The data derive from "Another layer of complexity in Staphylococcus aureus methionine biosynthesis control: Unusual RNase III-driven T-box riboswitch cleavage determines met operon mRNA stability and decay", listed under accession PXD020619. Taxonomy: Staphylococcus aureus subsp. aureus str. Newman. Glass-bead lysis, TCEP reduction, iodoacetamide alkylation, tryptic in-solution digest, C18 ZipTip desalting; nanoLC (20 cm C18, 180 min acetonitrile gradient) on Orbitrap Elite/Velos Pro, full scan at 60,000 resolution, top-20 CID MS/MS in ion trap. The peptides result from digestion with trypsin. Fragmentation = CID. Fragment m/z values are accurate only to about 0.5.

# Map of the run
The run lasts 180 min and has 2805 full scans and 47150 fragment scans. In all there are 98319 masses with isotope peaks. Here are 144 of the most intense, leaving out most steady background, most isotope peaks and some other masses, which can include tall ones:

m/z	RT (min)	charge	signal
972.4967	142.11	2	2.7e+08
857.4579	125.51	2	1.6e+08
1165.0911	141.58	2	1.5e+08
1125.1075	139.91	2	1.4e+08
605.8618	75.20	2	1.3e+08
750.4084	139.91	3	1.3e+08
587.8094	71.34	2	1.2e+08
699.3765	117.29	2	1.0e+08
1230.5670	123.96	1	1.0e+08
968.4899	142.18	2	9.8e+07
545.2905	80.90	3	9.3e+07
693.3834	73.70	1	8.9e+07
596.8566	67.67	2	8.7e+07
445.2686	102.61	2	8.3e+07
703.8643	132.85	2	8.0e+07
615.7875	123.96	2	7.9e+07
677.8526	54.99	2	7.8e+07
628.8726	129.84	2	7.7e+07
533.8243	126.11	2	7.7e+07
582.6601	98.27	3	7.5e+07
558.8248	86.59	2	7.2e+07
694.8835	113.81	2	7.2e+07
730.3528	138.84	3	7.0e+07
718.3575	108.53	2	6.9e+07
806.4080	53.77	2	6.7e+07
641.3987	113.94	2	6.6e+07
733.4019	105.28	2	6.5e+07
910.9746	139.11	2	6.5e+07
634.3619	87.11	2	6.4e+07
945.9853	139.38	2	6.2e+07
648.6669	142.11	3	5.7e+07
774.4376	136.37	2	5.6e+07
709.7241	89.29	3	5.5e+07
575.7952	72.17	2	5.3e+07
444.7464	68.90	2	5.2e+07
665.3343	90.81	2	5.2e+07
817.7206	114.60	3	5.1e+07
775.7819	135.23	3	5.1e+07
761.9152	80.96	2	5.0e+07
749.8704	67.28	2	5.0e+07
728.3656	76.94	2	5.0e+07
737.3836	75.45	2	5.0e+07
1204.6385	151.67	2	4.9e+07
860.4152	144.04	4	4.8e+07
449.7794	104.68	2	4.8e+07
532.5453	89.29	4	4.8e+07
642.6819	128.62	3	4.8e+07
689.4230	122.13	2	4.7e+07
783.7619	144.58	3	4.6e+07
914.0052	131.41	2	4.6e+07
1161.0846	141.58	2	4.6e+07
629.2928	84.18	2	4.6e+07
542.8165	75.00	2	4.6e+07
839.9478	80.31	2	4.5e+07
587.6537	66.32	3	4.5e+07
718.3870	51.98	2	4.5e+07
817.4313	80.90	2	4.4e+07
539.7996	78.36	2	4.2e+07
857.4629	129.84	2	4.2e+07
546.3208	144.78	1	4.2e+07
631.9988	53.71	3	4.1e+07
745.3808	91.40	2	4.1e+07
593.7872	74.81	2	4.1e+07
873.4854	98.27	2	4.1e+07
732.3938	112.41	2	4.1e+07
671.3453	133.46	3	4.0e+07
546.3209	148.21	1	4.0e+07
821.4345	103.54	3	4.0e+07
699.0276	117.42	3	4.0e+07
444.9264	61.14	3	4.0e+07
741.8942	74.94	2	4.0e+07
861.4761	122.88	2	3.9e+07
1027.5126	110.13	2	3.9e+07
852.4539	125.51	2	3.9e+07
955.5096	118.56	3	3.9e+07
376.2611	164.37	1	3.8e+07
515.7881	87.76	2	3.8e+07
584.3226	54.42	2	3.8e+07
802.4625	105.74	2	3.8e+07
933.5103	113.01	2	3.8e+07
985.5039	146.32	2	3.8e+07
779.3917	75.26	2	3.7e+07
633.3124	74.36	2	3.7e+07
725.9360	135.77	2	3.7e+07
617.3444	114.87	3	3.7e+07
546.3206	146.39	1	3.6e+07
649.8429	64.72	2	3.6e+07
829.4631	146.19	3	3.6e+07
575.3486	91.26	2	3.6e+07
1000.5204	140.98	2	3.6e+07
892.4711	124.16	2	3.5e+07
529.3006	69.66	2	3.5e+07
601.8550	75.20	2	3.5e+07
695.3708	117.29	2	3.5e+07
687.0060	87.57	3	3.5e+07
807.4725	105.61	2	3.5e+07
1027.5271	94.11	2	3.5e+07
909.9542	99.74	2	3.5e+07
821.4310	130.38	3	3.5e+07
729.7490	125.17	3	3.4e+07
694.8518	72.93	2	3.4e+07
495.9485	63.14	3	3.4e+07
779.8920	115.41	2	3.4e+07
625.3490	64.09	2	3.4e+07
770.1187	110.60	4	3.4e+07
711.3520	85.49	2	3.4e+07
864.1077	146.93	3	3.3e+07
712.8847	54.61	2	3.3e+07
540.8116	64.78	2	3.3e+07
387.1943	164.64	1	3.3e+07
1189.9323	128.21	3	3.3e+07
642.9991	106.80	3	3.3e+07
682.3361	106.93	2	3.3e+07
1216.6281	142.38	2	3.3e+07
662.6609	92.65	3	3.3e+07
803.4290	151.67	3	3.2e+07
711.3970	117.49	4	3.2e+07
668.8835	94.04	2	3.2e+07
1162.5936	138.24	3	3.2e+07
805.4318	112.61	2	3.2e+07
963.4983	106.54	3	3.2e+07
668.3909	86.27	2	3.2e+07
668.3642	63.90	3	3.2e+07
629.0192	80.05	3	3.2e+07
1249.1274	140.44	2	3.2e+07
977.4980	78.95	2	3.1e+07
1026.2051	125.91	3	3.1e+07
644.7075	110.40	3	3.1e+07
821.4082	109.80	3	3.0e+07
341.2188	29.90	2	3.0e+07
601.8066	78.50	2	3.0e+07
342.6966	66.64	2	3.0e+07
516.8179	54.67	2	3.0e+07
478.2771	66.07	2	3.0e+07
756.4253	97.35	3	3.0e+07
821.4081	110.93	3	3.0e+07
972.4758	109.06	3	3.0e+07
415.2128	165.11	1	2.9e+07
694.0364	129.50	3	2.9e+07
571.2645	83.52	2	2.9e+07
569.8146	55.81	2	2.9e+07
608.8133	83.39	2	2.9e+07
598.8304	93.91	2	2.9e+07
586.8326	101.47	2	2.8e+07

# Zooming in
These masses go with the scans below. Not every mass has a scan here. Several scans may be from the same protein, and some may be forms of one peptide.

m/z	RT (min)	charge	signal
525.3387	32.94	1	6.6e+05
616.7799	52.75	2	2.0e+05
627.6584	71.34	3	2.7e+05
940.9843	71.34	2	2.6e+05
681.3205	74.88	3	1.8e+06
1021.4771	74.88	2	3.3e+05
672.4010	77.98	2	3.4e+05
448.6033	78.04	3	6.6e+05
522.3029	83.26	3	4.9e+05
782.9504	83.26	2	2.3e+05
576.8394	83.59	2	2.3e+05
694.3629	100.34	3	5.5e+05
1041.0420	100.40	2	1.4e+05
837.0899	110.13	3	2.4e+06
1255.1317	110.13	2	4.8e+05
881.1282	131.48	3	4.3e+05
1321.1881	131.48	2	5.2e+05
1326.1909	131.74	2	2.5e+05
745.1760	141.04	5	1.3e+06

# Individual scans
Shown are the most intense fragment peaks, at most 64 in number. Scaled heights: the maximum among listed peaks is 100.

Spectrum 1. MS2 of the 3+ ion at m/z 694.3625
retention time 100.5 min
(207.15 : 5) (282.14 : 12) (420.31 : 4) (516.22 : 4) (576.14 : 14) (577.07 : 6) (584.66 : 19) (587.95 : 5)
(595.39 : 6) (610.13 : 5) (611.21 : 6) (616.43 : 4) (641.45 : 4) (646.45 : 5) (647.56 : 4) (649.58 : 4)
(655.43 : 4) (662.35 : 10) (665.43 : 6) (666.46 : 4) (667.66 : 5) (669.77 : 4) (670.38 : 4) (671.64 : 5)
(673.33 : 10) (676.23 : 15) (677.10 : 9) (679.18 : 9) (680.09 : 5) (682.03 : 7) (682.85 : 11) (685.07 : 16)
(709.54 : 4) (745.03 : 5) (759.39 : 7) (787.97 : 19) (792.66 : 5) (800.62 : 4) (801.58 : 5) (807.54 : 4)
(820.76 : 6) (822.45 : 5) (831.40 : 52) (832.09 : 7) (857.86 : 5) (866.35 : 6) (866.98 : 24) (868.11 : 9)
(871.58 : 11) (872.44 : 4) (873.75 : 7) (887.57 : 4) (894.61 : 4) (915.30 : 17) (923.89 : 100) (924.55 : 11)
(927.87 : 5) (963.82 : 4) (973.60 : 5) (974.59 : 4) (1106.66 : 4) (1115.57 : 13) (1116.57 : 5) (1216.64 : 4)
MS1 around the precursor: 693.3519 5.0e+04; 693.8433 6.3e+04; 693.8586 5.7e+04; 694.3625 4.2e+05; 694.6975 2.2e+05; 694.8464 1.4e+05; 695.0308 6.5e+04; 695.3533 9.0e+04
Candidates, best first:
1) SFNASGVEDIGLK(+8.01)DGDSLLK(+8.01): 99%
Protein: DNA topoisomerase 4 subunit A (parC, P0C1U9)
Identified fragments:
a2	207.15
b4	420.31
y11(2+)	587.95
y14(2+)	759.39
y15(2+)	787.97
b16(2+)	807.54
y16(2+)	831.40
y17(2+)	866.98
y18-H2O(2+) or y18-NH3(2+)	915.30
y18(2+)	923.89

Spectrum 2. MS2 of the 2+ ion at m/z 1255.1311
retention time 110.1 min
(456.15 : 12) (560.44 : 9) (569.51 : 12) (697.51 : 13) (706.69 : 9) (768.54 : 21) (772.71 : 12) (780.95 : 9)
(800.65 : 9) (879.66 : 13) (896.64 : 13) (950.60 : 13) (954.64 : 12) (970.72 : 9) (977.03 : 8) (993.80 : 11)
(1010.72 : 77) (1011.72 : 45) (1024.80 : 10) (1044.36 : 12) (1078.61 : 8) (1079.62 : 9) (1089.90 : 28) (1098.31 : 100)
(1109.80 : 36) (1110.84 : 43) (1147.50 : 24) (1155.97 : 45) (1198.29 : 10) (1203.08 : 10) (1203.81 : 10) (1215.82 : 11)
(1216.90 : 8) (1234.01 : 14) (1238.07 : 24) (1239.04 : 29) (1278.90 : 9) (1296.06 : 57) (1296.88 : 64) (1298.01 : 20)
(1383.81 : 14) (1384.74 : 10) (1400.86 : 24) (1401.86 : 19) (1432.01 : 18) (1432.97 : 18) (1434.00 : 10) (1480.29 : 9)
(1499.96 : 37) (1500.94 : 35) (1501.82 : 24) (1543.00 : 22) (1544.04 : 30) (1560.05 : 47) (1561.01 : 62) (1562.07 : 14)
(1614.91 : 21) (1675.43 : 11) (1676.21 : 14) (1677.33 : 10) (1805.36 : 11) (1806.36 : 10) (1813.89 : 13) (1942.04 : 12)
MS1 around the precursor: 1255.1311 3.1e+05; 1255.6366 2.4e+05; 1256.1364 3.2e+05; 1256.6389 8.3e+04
Candidates, best first:
1) SIDFNEEDQK(+8.01)WVNQAQLLTSK(+8.01): 99%
Protein: Ribosome-binding ATPase YchF (ychF, A0A0H3K6X1)
Identified fragments:
b5-NH3	560.44
y5	569.51
y6	697.51
b6	706.69
y7	768.54
y8-NH3	879.66
y8	896.64
b8	950.60
y9	1010.72
y9 13C	1011.72
b9	1078.61
y10	1109.80
y11-NH3	1278.90
y11	1296.06
b11-NH3	1383.81
b11-NH3 13C	1384.74
b11	1400.86
b11 13C	1401.86
y12	1432.01
y12 13C	1432.97
b12	1499.96
b12 13C	1500.94
y13-NH3	1543.00
y13	1560.05

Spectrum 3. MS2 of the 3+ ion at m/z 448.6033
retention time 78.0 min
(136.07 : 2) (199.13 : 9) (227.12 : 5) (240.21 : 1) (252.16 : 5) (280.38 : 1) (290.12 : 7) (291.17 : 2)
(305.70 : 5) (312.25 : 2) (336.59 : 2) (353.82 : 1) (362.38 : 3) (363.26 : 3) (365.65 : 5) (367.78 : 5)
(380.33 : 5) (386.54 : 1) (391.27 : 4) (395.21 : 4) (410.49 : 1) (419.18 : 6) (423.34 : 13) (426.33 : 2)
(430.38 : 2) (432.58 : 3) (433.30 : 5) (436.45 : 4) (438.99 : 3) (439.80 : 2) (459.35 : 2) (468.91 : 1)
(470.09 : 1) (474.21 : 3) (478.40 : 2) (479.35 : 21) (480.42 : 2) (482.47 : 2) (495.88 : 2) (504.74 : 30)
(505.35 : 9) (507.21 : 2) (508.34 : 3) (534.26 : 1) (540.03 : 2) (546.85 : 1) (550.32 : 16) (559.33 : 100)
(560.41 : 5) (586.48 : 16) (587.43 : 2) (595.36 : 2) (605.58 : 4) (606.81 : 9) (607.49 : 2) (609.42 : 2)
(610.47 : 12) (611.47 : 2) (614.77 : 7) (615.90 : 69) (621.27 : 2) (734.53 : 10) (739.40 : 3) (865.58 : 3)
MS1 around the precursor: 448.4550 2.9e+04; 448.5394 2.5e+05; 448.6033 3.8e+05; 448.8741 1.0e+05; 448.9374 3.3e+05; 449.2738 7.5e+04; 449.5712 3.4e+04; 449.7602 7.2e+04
Candidates, best first:
1) LLK(+8.01)LEEMVQPK(+8.01): 90%
2) LIK(+8.01)LEEMVQPK(+8.01): 10%
The I/L forms fit the peaks equally well.
Protein: Ribosome-binding ATPase YchF (ychF, A0A0H3K6X1)
Identified fragments, assuming the first:
a2	199.13
b2	227.12
y2	252.16
y5(2+)	305.70
y3	380.33
b7(2+)	433.30
y4	479.35
y4 13C	480.42
y9-H2O(2+)	550.32
y9(2+)	559.33
b10-H2O(2+)	586.48
b10(2+)	595.36
b5	605.58
y10-H2O(2+)	606.81
y5	610.47
y5 13C	611.47
y10(2+)	615.90
b6	734.53
y6	739.40
b7	865.58

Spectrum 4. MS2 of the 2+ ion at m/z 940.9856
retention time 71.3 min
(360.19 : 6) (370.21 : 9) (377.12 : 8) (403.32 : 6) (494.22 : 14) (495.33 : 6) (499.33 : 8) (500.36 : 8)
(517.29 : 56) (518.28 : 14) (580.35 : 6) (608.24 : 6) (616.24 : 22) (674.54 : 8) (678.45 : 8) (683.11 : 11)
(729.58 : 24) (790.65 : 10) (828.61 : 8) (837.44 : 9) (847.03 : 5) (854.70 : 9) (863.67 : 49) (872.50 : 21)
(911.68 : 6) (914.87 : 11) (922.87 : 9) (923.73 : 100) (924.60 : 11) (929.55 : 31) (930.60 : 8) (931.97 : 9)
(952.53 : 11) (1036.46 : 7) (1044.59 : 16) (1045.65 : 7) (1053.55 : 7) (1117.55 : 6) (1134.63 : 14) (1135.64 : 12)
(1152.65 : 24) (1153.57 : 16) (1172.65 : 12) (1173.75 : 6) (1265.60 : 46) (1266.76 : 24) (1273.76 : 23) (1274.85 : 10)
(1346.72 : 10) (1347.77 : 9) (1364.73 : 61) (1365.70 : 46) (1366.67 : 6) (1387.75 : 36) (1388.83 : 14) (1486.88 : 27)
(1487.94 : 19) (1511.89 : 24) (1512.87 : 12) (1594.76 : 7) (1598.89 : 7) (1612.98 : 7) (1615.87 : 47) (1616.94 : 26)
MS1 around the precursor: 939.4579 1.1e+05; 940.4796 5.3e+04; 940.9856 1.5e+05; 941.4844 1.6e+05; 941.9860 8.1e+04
Candidates, best first:
1) HQEVNTQDTVLVFTNK(+8.01): 99%
Protein: DNA topoisomerase 4 subunit A (parC, P0C1U9)
Identified fragments:
y3	370.21
b3-H2O	377.12
b4	494.22
y4-H2O	499.33
y4-NH3	500.36
y4	517.29
y4 13C	518.28
a5	580.35
b5	608.24
y5	616.24
b12(2+)	683.11
y6	729.58
y7	828.61
b7	837.44
y15-H2O(2+) or b15(2+)	863.67
y15(2+)	872.50
y8-H2O	911.68
y8	929.55
y8 13C	930.60
precursor-H2O(2+)	931.97
b8	952.53
b9-NH3	1036.46
y9	1044.59
y9 13C	1045.65
b9	1053.55
b10-H2O	1134.63
b10-H2O 13C	1135.64
b10	1152.65
b10 13C	1153.57
y10	1172.65
y10 13C	1173.75
b11	1265.60
b11 13C	1266.76
y11	1273.76
y11 13C	1274.85
b12-H2O	1346.72
b12-H2O 13C	1347.77
b12	1364.73
b12 13C	1365.70
y12	1387.75
y12 13C	1388.83
y13	1486.88
y13 13C	1487.94
b13	1511.89
b13 13C	1512.87
b14-H2O	1594.76
y14-NH3	1598.89
b14	1612.98
y14	1615.87
y14 13C	1616.94

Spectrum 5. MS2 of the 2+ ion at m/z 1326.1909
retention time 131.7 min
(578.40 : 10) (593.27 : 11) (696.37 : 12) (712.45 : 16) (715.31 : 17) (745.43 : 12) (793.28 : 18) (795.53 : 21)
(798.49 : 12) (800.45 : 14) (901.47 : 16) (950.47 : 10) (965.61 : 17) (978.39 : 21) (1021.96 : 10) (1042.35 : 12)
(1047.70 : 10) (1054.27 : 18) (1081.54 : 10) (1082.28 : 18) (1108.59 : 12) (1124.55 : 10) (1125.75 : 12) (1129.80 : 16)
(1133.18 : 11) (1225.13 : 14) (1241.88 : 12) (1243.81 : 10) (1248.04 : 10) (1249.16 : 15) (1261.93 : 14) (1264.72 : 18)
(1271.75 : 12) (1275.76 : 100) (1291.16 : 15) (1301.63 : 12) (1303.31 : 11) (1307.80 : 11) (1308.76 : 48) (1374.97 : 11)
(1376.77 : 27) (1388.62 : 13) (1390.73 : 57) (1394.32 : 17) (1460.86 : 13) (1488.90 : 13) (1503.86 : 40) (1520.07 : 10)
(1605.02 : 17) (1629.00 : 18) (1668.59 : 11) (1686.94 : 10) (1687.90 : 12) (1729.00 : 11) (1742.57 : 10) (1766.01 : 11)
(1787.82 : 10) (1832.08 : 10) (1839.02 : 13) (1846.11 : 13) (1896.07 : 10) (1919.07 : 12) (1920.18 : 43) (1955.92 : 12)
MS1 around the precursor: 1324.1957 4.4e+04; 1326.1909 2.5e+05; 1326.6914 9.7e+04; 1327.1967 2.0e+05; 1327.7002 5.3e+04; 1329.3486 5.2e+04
Candidates, best first:
1) AGALAANYPFATIDPNVGIVEVPDAR(+10.01): 90%
Protein: Ribosome-binding ATPase YchF (ychF, A0A0H3K6X1)
Identified fragments:
y6	696.37
y7	795.53
y9	965.61
y19(2+)	1042.35
b11	1047.70
b13-H2O	1243.81
y12	1275.76
b14	1376.77
y13	1390.73
y14	1503.86
y15	1605.02
b17	1686.94
b17 13C	1687.90
b19-H2O	1839.02
y18	1920.18

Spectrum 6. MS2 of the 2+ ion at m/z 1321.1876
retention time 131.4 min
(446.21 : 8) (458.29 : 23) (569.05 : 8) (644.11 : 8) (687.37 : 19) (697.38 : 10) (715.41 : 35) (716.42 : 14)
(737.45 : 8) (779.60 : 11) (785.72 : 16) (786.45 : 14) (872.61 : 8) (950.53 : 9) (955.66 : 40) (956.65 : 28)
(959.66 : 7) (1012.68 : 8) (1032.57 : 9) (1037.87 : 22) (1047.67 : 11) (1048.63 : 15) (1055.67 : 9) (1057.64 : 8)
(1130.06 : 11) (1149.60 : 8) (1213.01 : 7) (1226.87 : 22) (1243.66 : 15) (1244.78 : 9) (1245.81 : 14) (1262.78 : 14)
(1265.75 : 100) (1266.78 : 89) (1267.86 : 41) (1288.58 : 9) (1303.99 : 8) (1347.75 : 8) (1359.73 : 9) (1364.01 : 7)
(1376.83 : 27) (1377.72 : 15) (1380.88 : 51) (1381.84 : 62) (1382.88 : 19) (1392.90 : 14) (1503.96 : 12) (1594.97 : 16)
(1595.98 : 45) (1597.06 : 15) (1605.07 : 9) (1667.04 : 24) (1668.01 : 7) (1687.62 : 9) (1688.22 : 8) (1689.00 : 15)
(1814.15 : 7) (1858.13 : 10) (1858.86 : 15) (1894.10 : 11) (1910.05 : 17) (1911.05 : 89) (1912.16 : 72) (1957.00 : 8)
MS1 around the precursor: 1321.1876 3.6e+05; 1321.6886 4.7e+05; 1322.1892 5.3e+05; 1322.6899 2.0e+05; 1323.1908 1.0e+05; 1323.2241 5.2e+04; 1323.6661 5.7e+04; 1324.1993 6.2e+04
Compared with scan 5, the neutral mass is about 10.01 Da lighter. Recurring here: scan 5's b11 and b14. Shifted by that mass: that scan's y7 to 785.72, y9 to 955.66, y12 to 1265.75, y13 to 1380.88, y15 to 1594.97.
Candidates, best first:
1) AGALAANYPFATIDPNVGIVEVPDAR: 90%
Protein: Ribosome-binding ATPase YchF (ychF, A0A0H3K6X1)
Identified fragments:
y4	458.29
b8-NH3	715.41
b8-NH3 13C	716.42
y7	785.72
y9	955.66
y9 13C	956.65
b10-NH3	959.66
b11	1047.67
y23-H2O(2+)	1213.01
y12	1265.75
y12 13C	1266.78
b14-NH3	1359.73
b14	1376.83
b14 13C	1377.72
y13	1380.88
y15	1594.97
y18	1910.05

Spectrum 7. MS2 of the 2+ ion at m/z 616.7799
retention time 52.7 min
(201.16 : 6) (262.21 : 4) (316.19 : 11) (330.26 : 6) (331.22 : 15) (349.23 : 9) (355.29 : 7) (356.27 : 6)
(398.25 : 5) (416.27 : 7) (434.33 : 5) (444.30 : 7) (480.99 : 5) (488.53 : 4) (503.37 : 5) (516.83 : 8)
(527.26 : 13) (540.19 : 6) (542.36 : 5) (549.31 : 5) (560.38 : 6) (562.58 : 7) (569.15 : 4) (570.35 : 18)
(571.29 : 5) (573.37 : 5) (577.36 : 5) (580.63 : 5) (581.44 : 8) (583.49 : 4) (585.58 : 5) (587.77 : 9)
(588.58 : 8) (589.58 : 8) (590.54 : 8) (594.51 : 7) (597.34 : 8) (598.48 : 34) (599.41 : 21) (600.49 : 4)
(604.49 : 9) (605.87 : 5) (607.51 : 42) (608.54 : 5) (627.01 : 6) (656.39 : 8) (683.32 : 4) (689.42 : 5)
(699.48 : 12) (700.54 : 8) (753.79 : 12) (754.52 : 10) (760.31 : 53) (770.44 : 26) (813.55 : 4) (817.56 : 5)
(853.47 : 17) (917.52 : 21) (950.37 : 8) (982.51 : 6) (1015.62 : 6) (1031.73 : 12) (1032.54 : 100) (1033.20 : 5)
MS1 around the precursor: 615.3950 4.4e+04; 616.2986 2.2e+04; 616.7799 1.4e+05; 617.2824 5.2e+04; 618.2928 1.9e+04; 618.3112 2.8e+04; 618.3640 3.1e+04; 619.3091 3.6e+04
Candidates, best first:
1) SIDFNEEDQK(+8.01): 99%
Protein: Ribosome-binding ATPase YchF (ychF, A0A0H3K6X1)
Identified fragments:
b2	201.16
b3	316.19
y3	398.25
y8(2+)	516.83
y4	527.26
a5	549.31
b5-NH3	560.38
y9(2+)	573.37
b5	577.36
precursor-H2O(2+)	607.51
y5	656.39
b6-NH3	689.42
y6	770.44
y7	917.52
b8	950.37
y8	1032.54

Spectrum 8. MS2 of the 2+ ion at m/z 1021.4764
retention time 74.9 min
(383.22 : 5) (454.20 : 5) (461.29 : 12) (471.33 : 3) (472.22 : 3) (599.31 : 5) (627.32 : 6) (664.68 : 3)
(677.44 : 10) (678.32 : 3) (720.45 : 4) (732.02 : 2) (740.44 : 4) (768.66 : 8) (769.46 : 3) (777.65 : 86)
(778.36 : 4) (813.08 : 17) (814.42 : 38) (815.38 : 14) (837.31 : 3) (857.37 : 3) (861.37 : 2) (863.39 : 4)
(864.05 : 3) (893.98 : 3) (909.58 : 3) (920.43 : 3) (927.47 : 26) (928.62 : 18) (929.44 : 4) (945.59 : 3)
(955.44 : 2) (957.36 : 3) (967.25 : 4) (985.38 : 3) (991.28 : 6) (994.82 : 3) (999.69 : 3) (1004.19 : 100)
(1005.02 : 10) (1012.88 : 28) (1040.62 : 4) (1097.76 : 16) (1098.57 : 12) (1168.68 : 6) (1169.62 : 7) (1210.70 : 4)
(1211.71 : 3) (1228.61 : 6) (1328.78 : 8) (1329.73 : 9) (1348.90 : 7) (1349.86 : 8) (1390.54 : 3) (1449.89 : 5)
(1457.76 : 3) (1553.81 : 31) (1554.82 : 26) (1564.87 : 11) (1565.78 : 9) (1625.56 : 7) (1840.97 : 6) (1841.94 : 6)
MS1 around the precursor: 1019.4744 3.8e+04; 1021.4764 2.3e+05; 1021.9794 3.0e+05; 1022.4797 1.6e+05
Candidates, best first:
1) QGMTAPQC(+57.02)AGIIHTDFER(+10.01): 99%
Protein: Ribosome-binding ATPase YchF (ychF, A0A0H3K6X1)
Identified fragments:
y3	461.29
b5-H2O	471.33
b5-NH3	472.22
y5	677.44
y5 13C	678.32
y13(2+)	777.65
y14(2+)	813.08
y6	814.42
y6 13C	815.38
b8-NH3	857.37
y15(2+)	863.39
y7-H2O	909.58
y7 or b9-H2O	927.47
b9	945.59
b10-NH3	985.38
precursor-H2O(2+)	1012.88
y8	1040.62
y9	1097.76
y10	1168.68
b12-H2O	1210.70
b12	1228.61
y11	1328.78
y11 13C	1329.73
b14-NH3	1449.89
y13	1553.81
y13 13C	1554.82
b15-NH3	1564.87
b15-NH3 13C	1565.78
b17-NH3	1840.97
b17-NH3 13C	1841.94

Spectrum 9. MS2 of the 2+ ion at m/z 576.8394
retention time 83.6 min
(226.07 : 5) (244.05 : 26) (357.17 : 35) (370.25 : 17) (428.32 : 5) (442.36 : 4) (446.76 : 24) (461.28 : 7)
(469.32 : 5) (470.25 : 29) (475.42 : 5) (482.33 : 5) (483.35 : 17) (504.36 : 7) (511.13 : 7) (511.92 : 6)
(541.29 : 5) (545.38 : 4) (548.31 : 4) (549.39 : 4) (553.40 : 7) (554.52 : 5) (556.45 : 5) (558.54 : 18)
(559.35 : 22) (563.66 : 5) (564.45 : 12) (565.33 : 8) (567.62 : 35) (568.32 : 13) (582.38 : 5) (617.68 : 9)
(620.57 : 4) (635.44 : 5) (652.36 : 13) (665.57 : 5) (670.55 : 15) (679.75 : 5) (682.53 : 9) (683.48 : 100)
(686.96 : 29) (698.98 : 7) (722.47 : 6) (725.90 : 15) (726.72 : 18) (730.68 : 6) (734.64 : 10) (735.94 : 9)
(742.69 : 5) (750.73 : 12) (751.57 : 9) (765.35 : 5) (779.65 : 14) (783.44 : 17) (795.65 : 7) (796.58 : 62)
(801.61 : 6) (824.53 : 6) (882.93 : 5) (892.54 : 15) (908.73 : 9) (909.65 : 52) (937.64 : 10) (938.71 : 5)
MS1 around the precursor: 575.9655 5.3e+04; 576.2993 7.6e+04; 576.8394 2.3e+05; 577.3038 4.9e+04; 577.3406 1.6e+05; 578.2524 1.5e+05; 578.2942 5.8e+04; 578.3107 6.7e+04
Candidates, best first:
1) DQLITVITNK(+8.01): 99%
Protein: DNA topoisomerase 4 subunit A (parC, P0C1U9)
Identified fragments:
b2-H2O	226.07
b2	244.05
b3	357.17
y3	370.25
a4	442.36
b4	470.25
y4	483.35
b5-H2O	553.40
precursor-H2O(2+)	567.62
y5	582.38
b6-H2O	652.36
b6	670.55
y6	683.48
b7	783.44
y7	796.58
y8	909.65

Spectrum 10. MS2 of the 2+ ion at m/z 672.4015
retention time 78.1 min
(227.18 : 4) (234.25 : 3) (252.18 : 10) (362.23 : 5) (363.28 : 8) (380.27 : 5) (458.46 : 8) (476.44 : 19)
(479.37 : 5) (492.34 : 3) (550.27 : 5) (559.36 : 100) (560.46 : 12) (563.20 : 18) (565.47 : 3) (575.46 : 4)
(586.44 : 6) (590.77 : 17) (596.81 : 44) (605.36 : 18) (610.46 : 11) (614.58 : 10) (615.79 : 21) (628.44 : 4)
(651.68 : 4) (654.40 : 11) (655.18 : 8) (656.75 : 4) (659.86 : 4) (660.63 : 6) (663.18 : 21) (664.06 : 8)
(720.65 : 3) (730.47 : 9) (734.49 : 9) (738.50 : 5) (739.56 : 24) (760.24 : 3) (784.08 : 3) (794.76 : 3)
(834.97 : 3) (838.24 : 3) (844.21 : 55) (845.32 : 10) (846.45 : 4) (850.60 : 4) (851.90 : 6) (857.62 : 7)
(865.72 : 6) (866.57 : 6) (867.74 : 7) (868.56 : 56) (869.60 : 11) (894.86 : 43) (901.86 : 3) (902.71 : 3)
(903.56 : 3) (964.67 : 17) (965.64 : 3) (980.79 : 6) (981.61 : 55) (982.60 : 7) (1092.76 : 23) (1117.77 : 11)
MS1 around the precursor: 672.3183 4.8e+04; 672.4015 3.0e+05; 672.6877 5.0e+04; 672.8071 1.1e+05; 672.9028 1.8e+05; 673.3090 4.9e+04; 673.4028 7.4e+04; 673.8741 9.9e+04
The same neutral mass as scan 3, at another charge and at about the same time. Shared peaks include that scan's b6, b7, y2, y3, y4, y5, y6 and y9(2+).
Candidates, best first:
1) LLK(+8.01)LEEMVQPK(+8.01): 90%
2) LIK(+8.01)LEEMVQPK(+8.01): 10%
The I/L forms fit the peaks equally well.
Protein: Ribosome-binding ATPase YchF (ychF, A0A0H3K6X1)
Identified fragments, assuming the first:
b2	227.18
y2-H2O	234.25
y2	252.18
y3-NH3 or b3	363.28
y3	380.27
b4-H2O	458.46
b4	476.44
y4	479.37
y9(2+)	559.36
y5	610.46
b6	734.49
y6	739.56
y7-H2O	850.60
b7	865.72
y7	868.56
y7 13C	869.60
b8	964.67
b8 13C	965.64
y8	981.61
y8 13C	982.60
b9	1092.76
y9	1117.77

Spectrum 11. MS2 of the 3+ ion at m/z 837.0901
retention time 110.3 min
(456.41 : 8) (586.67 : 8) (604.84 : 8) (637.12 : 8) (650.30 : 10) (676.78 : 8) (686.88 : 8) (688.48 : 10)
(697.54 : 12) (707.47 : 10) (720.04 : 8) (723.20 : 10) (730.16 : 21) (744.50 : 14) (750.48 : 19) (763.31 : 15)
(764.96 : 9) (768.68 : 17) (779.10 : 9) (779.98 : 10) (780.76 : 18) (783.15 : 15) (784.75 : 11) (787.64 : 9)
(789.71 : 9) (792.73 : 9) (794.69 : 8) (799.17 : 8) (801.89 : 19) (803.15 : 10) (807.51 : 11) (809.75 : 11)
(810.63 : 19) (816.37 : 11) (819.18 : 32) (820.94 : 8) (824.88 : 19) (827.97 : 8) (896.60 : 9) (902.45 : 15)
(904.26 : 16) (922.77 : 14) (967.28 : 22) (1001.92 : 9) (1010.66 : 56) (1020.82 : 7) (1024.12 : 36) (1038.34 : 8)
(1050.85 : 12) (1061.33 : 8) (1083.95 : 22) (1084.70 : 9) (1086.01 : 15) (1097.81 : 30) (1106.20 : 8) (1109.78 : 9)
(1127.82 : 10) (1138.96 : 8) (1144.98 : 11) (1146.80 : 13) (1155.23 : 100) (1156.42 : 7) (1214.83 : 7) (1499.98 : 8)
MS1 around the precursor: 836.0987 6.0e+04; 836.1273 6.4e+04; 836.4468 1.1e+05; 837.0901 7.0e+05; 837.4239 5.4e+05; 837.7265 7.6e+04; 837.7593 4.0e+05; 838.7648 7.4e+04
Same neutral mass as scan 2, at another charge and at about the same time. The peaks in common include that scan's b12, y6, y7, y8, y9 and y10.
Candidates, best first:
1) SIDFNEEDQK(+8.01)WVNQAQLLTSK(+8.01): 99%
Protein: Ribosome-binding ATPase YchF (ychF, A0A0H3K6X1)
Identified fragments:
y4	456.41
y6	697.54
b12(2+) or y7-H2O	750.48
y7	768.68
y13(2+)	780.76
b13(2+) or a7	807.51
y8	896.60
y15(2+)	902.45
y16(2+)	967.28
y9	1010.66
y17(2+)	1024.12
y18(2+)	1097.81
y10	1109.78
y19(2+)	1155.23
b10	1214.83
b12	1499.98

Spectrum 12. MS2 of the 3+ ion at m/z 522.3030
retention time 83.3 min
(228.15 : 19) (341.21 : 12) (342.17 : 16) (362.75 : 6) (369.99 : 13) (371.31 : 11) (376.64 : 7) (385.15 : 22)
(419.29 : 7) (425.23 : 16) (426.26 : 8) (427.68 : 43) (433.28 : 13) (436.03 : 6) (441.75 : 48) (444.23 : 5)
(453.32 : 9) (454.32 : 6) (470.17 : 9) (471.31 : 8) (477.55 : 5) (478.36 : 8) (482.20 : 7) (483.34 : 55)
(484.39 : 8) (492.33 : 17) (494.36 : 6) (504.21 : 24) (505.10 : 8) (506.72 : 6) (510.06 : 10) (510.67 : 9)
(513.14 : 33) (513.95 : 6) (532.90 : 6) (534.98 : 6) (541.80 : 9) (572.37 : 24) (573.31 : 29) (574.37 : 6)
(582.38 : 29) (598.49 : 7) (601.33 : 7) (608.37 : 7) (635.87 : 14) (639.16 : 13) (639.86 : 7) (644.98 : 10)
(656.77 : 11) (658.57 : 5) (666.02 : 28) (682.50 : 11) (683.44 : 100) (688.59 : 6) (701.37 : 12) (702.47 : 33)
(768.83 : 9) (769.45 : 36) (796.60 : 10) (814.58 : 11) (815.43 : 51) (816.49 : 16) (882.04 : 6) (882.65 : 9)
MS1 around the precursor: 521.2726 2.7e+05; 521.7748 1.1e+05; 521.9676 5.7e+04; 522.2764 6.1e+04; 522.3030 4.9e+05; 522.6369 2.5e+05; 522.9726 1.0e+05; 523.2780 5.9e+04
Against scan 9, the neutral mass is about 412.22 Da heavier. The peaks in common include that scan's y4, y5, y6 and y7. Moved by the same mass: scan 9's b3 to 769.45 (b6 here), b4 to 882.65 (b7 here).
Candidates, best first:
1) FEK(+8.01)DQLITVITNK(+8.01): 99%
Protein: DNA topoisomerase 4 subunit A (parC, P0C1U9)
Identified fragments:
y6(2+)	342.17
b7(2+)	441.75
y4	483.34
y4 13C	484.39
b8(2+)	492.33
b9(2+)	541.80
y5	582.38
b10(2+)	598.49
y11(2+)	644.98
y6	683.44
b6	769.45
y7	796.60
b7	882.65

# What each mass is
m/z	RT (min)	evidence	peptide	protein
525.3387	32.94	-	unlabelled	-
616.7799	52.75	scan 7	SIDFNEEDQK(+8.01)	ychF
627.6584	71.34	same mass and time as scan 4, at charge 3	HQEVNTQDTVLVFTNK(+8.01)	parC
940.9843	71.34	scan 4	HQEVNTQDTVLVFTNK(+8.01)	parC
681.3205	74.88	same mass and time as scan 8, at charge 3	QGMTAPQC(+57.02)AGIIHTDFER(+10.01)	ychF
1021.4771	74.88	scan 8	QGMTAPQC(+57.02)AGIIHTDFER(+10.01)	ychF
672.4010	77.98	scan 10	LLK(+8.01)LEEMVQPK(+8.01)	ychF
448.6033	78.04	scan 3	LLK(+8.01)LEEMVQPK(+8.01)	ychF
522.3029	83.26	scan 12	FEK(+8.01)DQLITVITNK(+8.01)	parC
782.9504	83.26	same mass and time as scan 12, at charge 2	FEK(+8.01)DQLITVITNK(+8.01)	parC
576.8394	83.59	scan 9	DQLITVITNK(+8.01)	parC
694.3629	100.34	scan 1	SFNASGVEDIGLK(+8.01)DGDSLLK(+8.01)	parC
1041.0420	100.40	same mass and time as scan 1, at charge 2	SFNASGVEDIGLK(+8.01)DGDSLLK(+8.01)	parC
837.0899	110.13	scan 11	SIDFNEEDQK(+8.01)WVNQAQLLTSK(+8.01)	ychF
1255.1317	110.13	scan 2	SIDFNEEDQK(+8.01)WVNQAQLLTSK(+8.01)	ychF
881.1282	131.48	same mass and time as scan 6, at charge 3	AGALAANYPFATIDPNVGIVEVPDAR	ychF
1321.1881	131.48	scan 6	AGALAANYPFATIDPNVGIVEVPDAR	ychF
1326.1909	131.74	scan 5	AGALAANYPFATIDPNVGIVEVPDAR(+10.01)	ychF
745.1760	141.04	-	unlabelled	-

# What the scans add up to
- Scans 1, 4, 9 and 12: 4 peptides of DNA topoisomerase 4 subunit A (parC, P0C1U9). These scans cover residues 520-555 and 648-660 of its 800 residues.
- Scans 2, 3, 5, 6, 7, 8, 10 and 11: 5 peptides of Ribosome-binding ATPase YchF (ychF, A0A0H3K6X1). These scans cover residues 25-61, 180-200 and 299-316 of its 365 residues.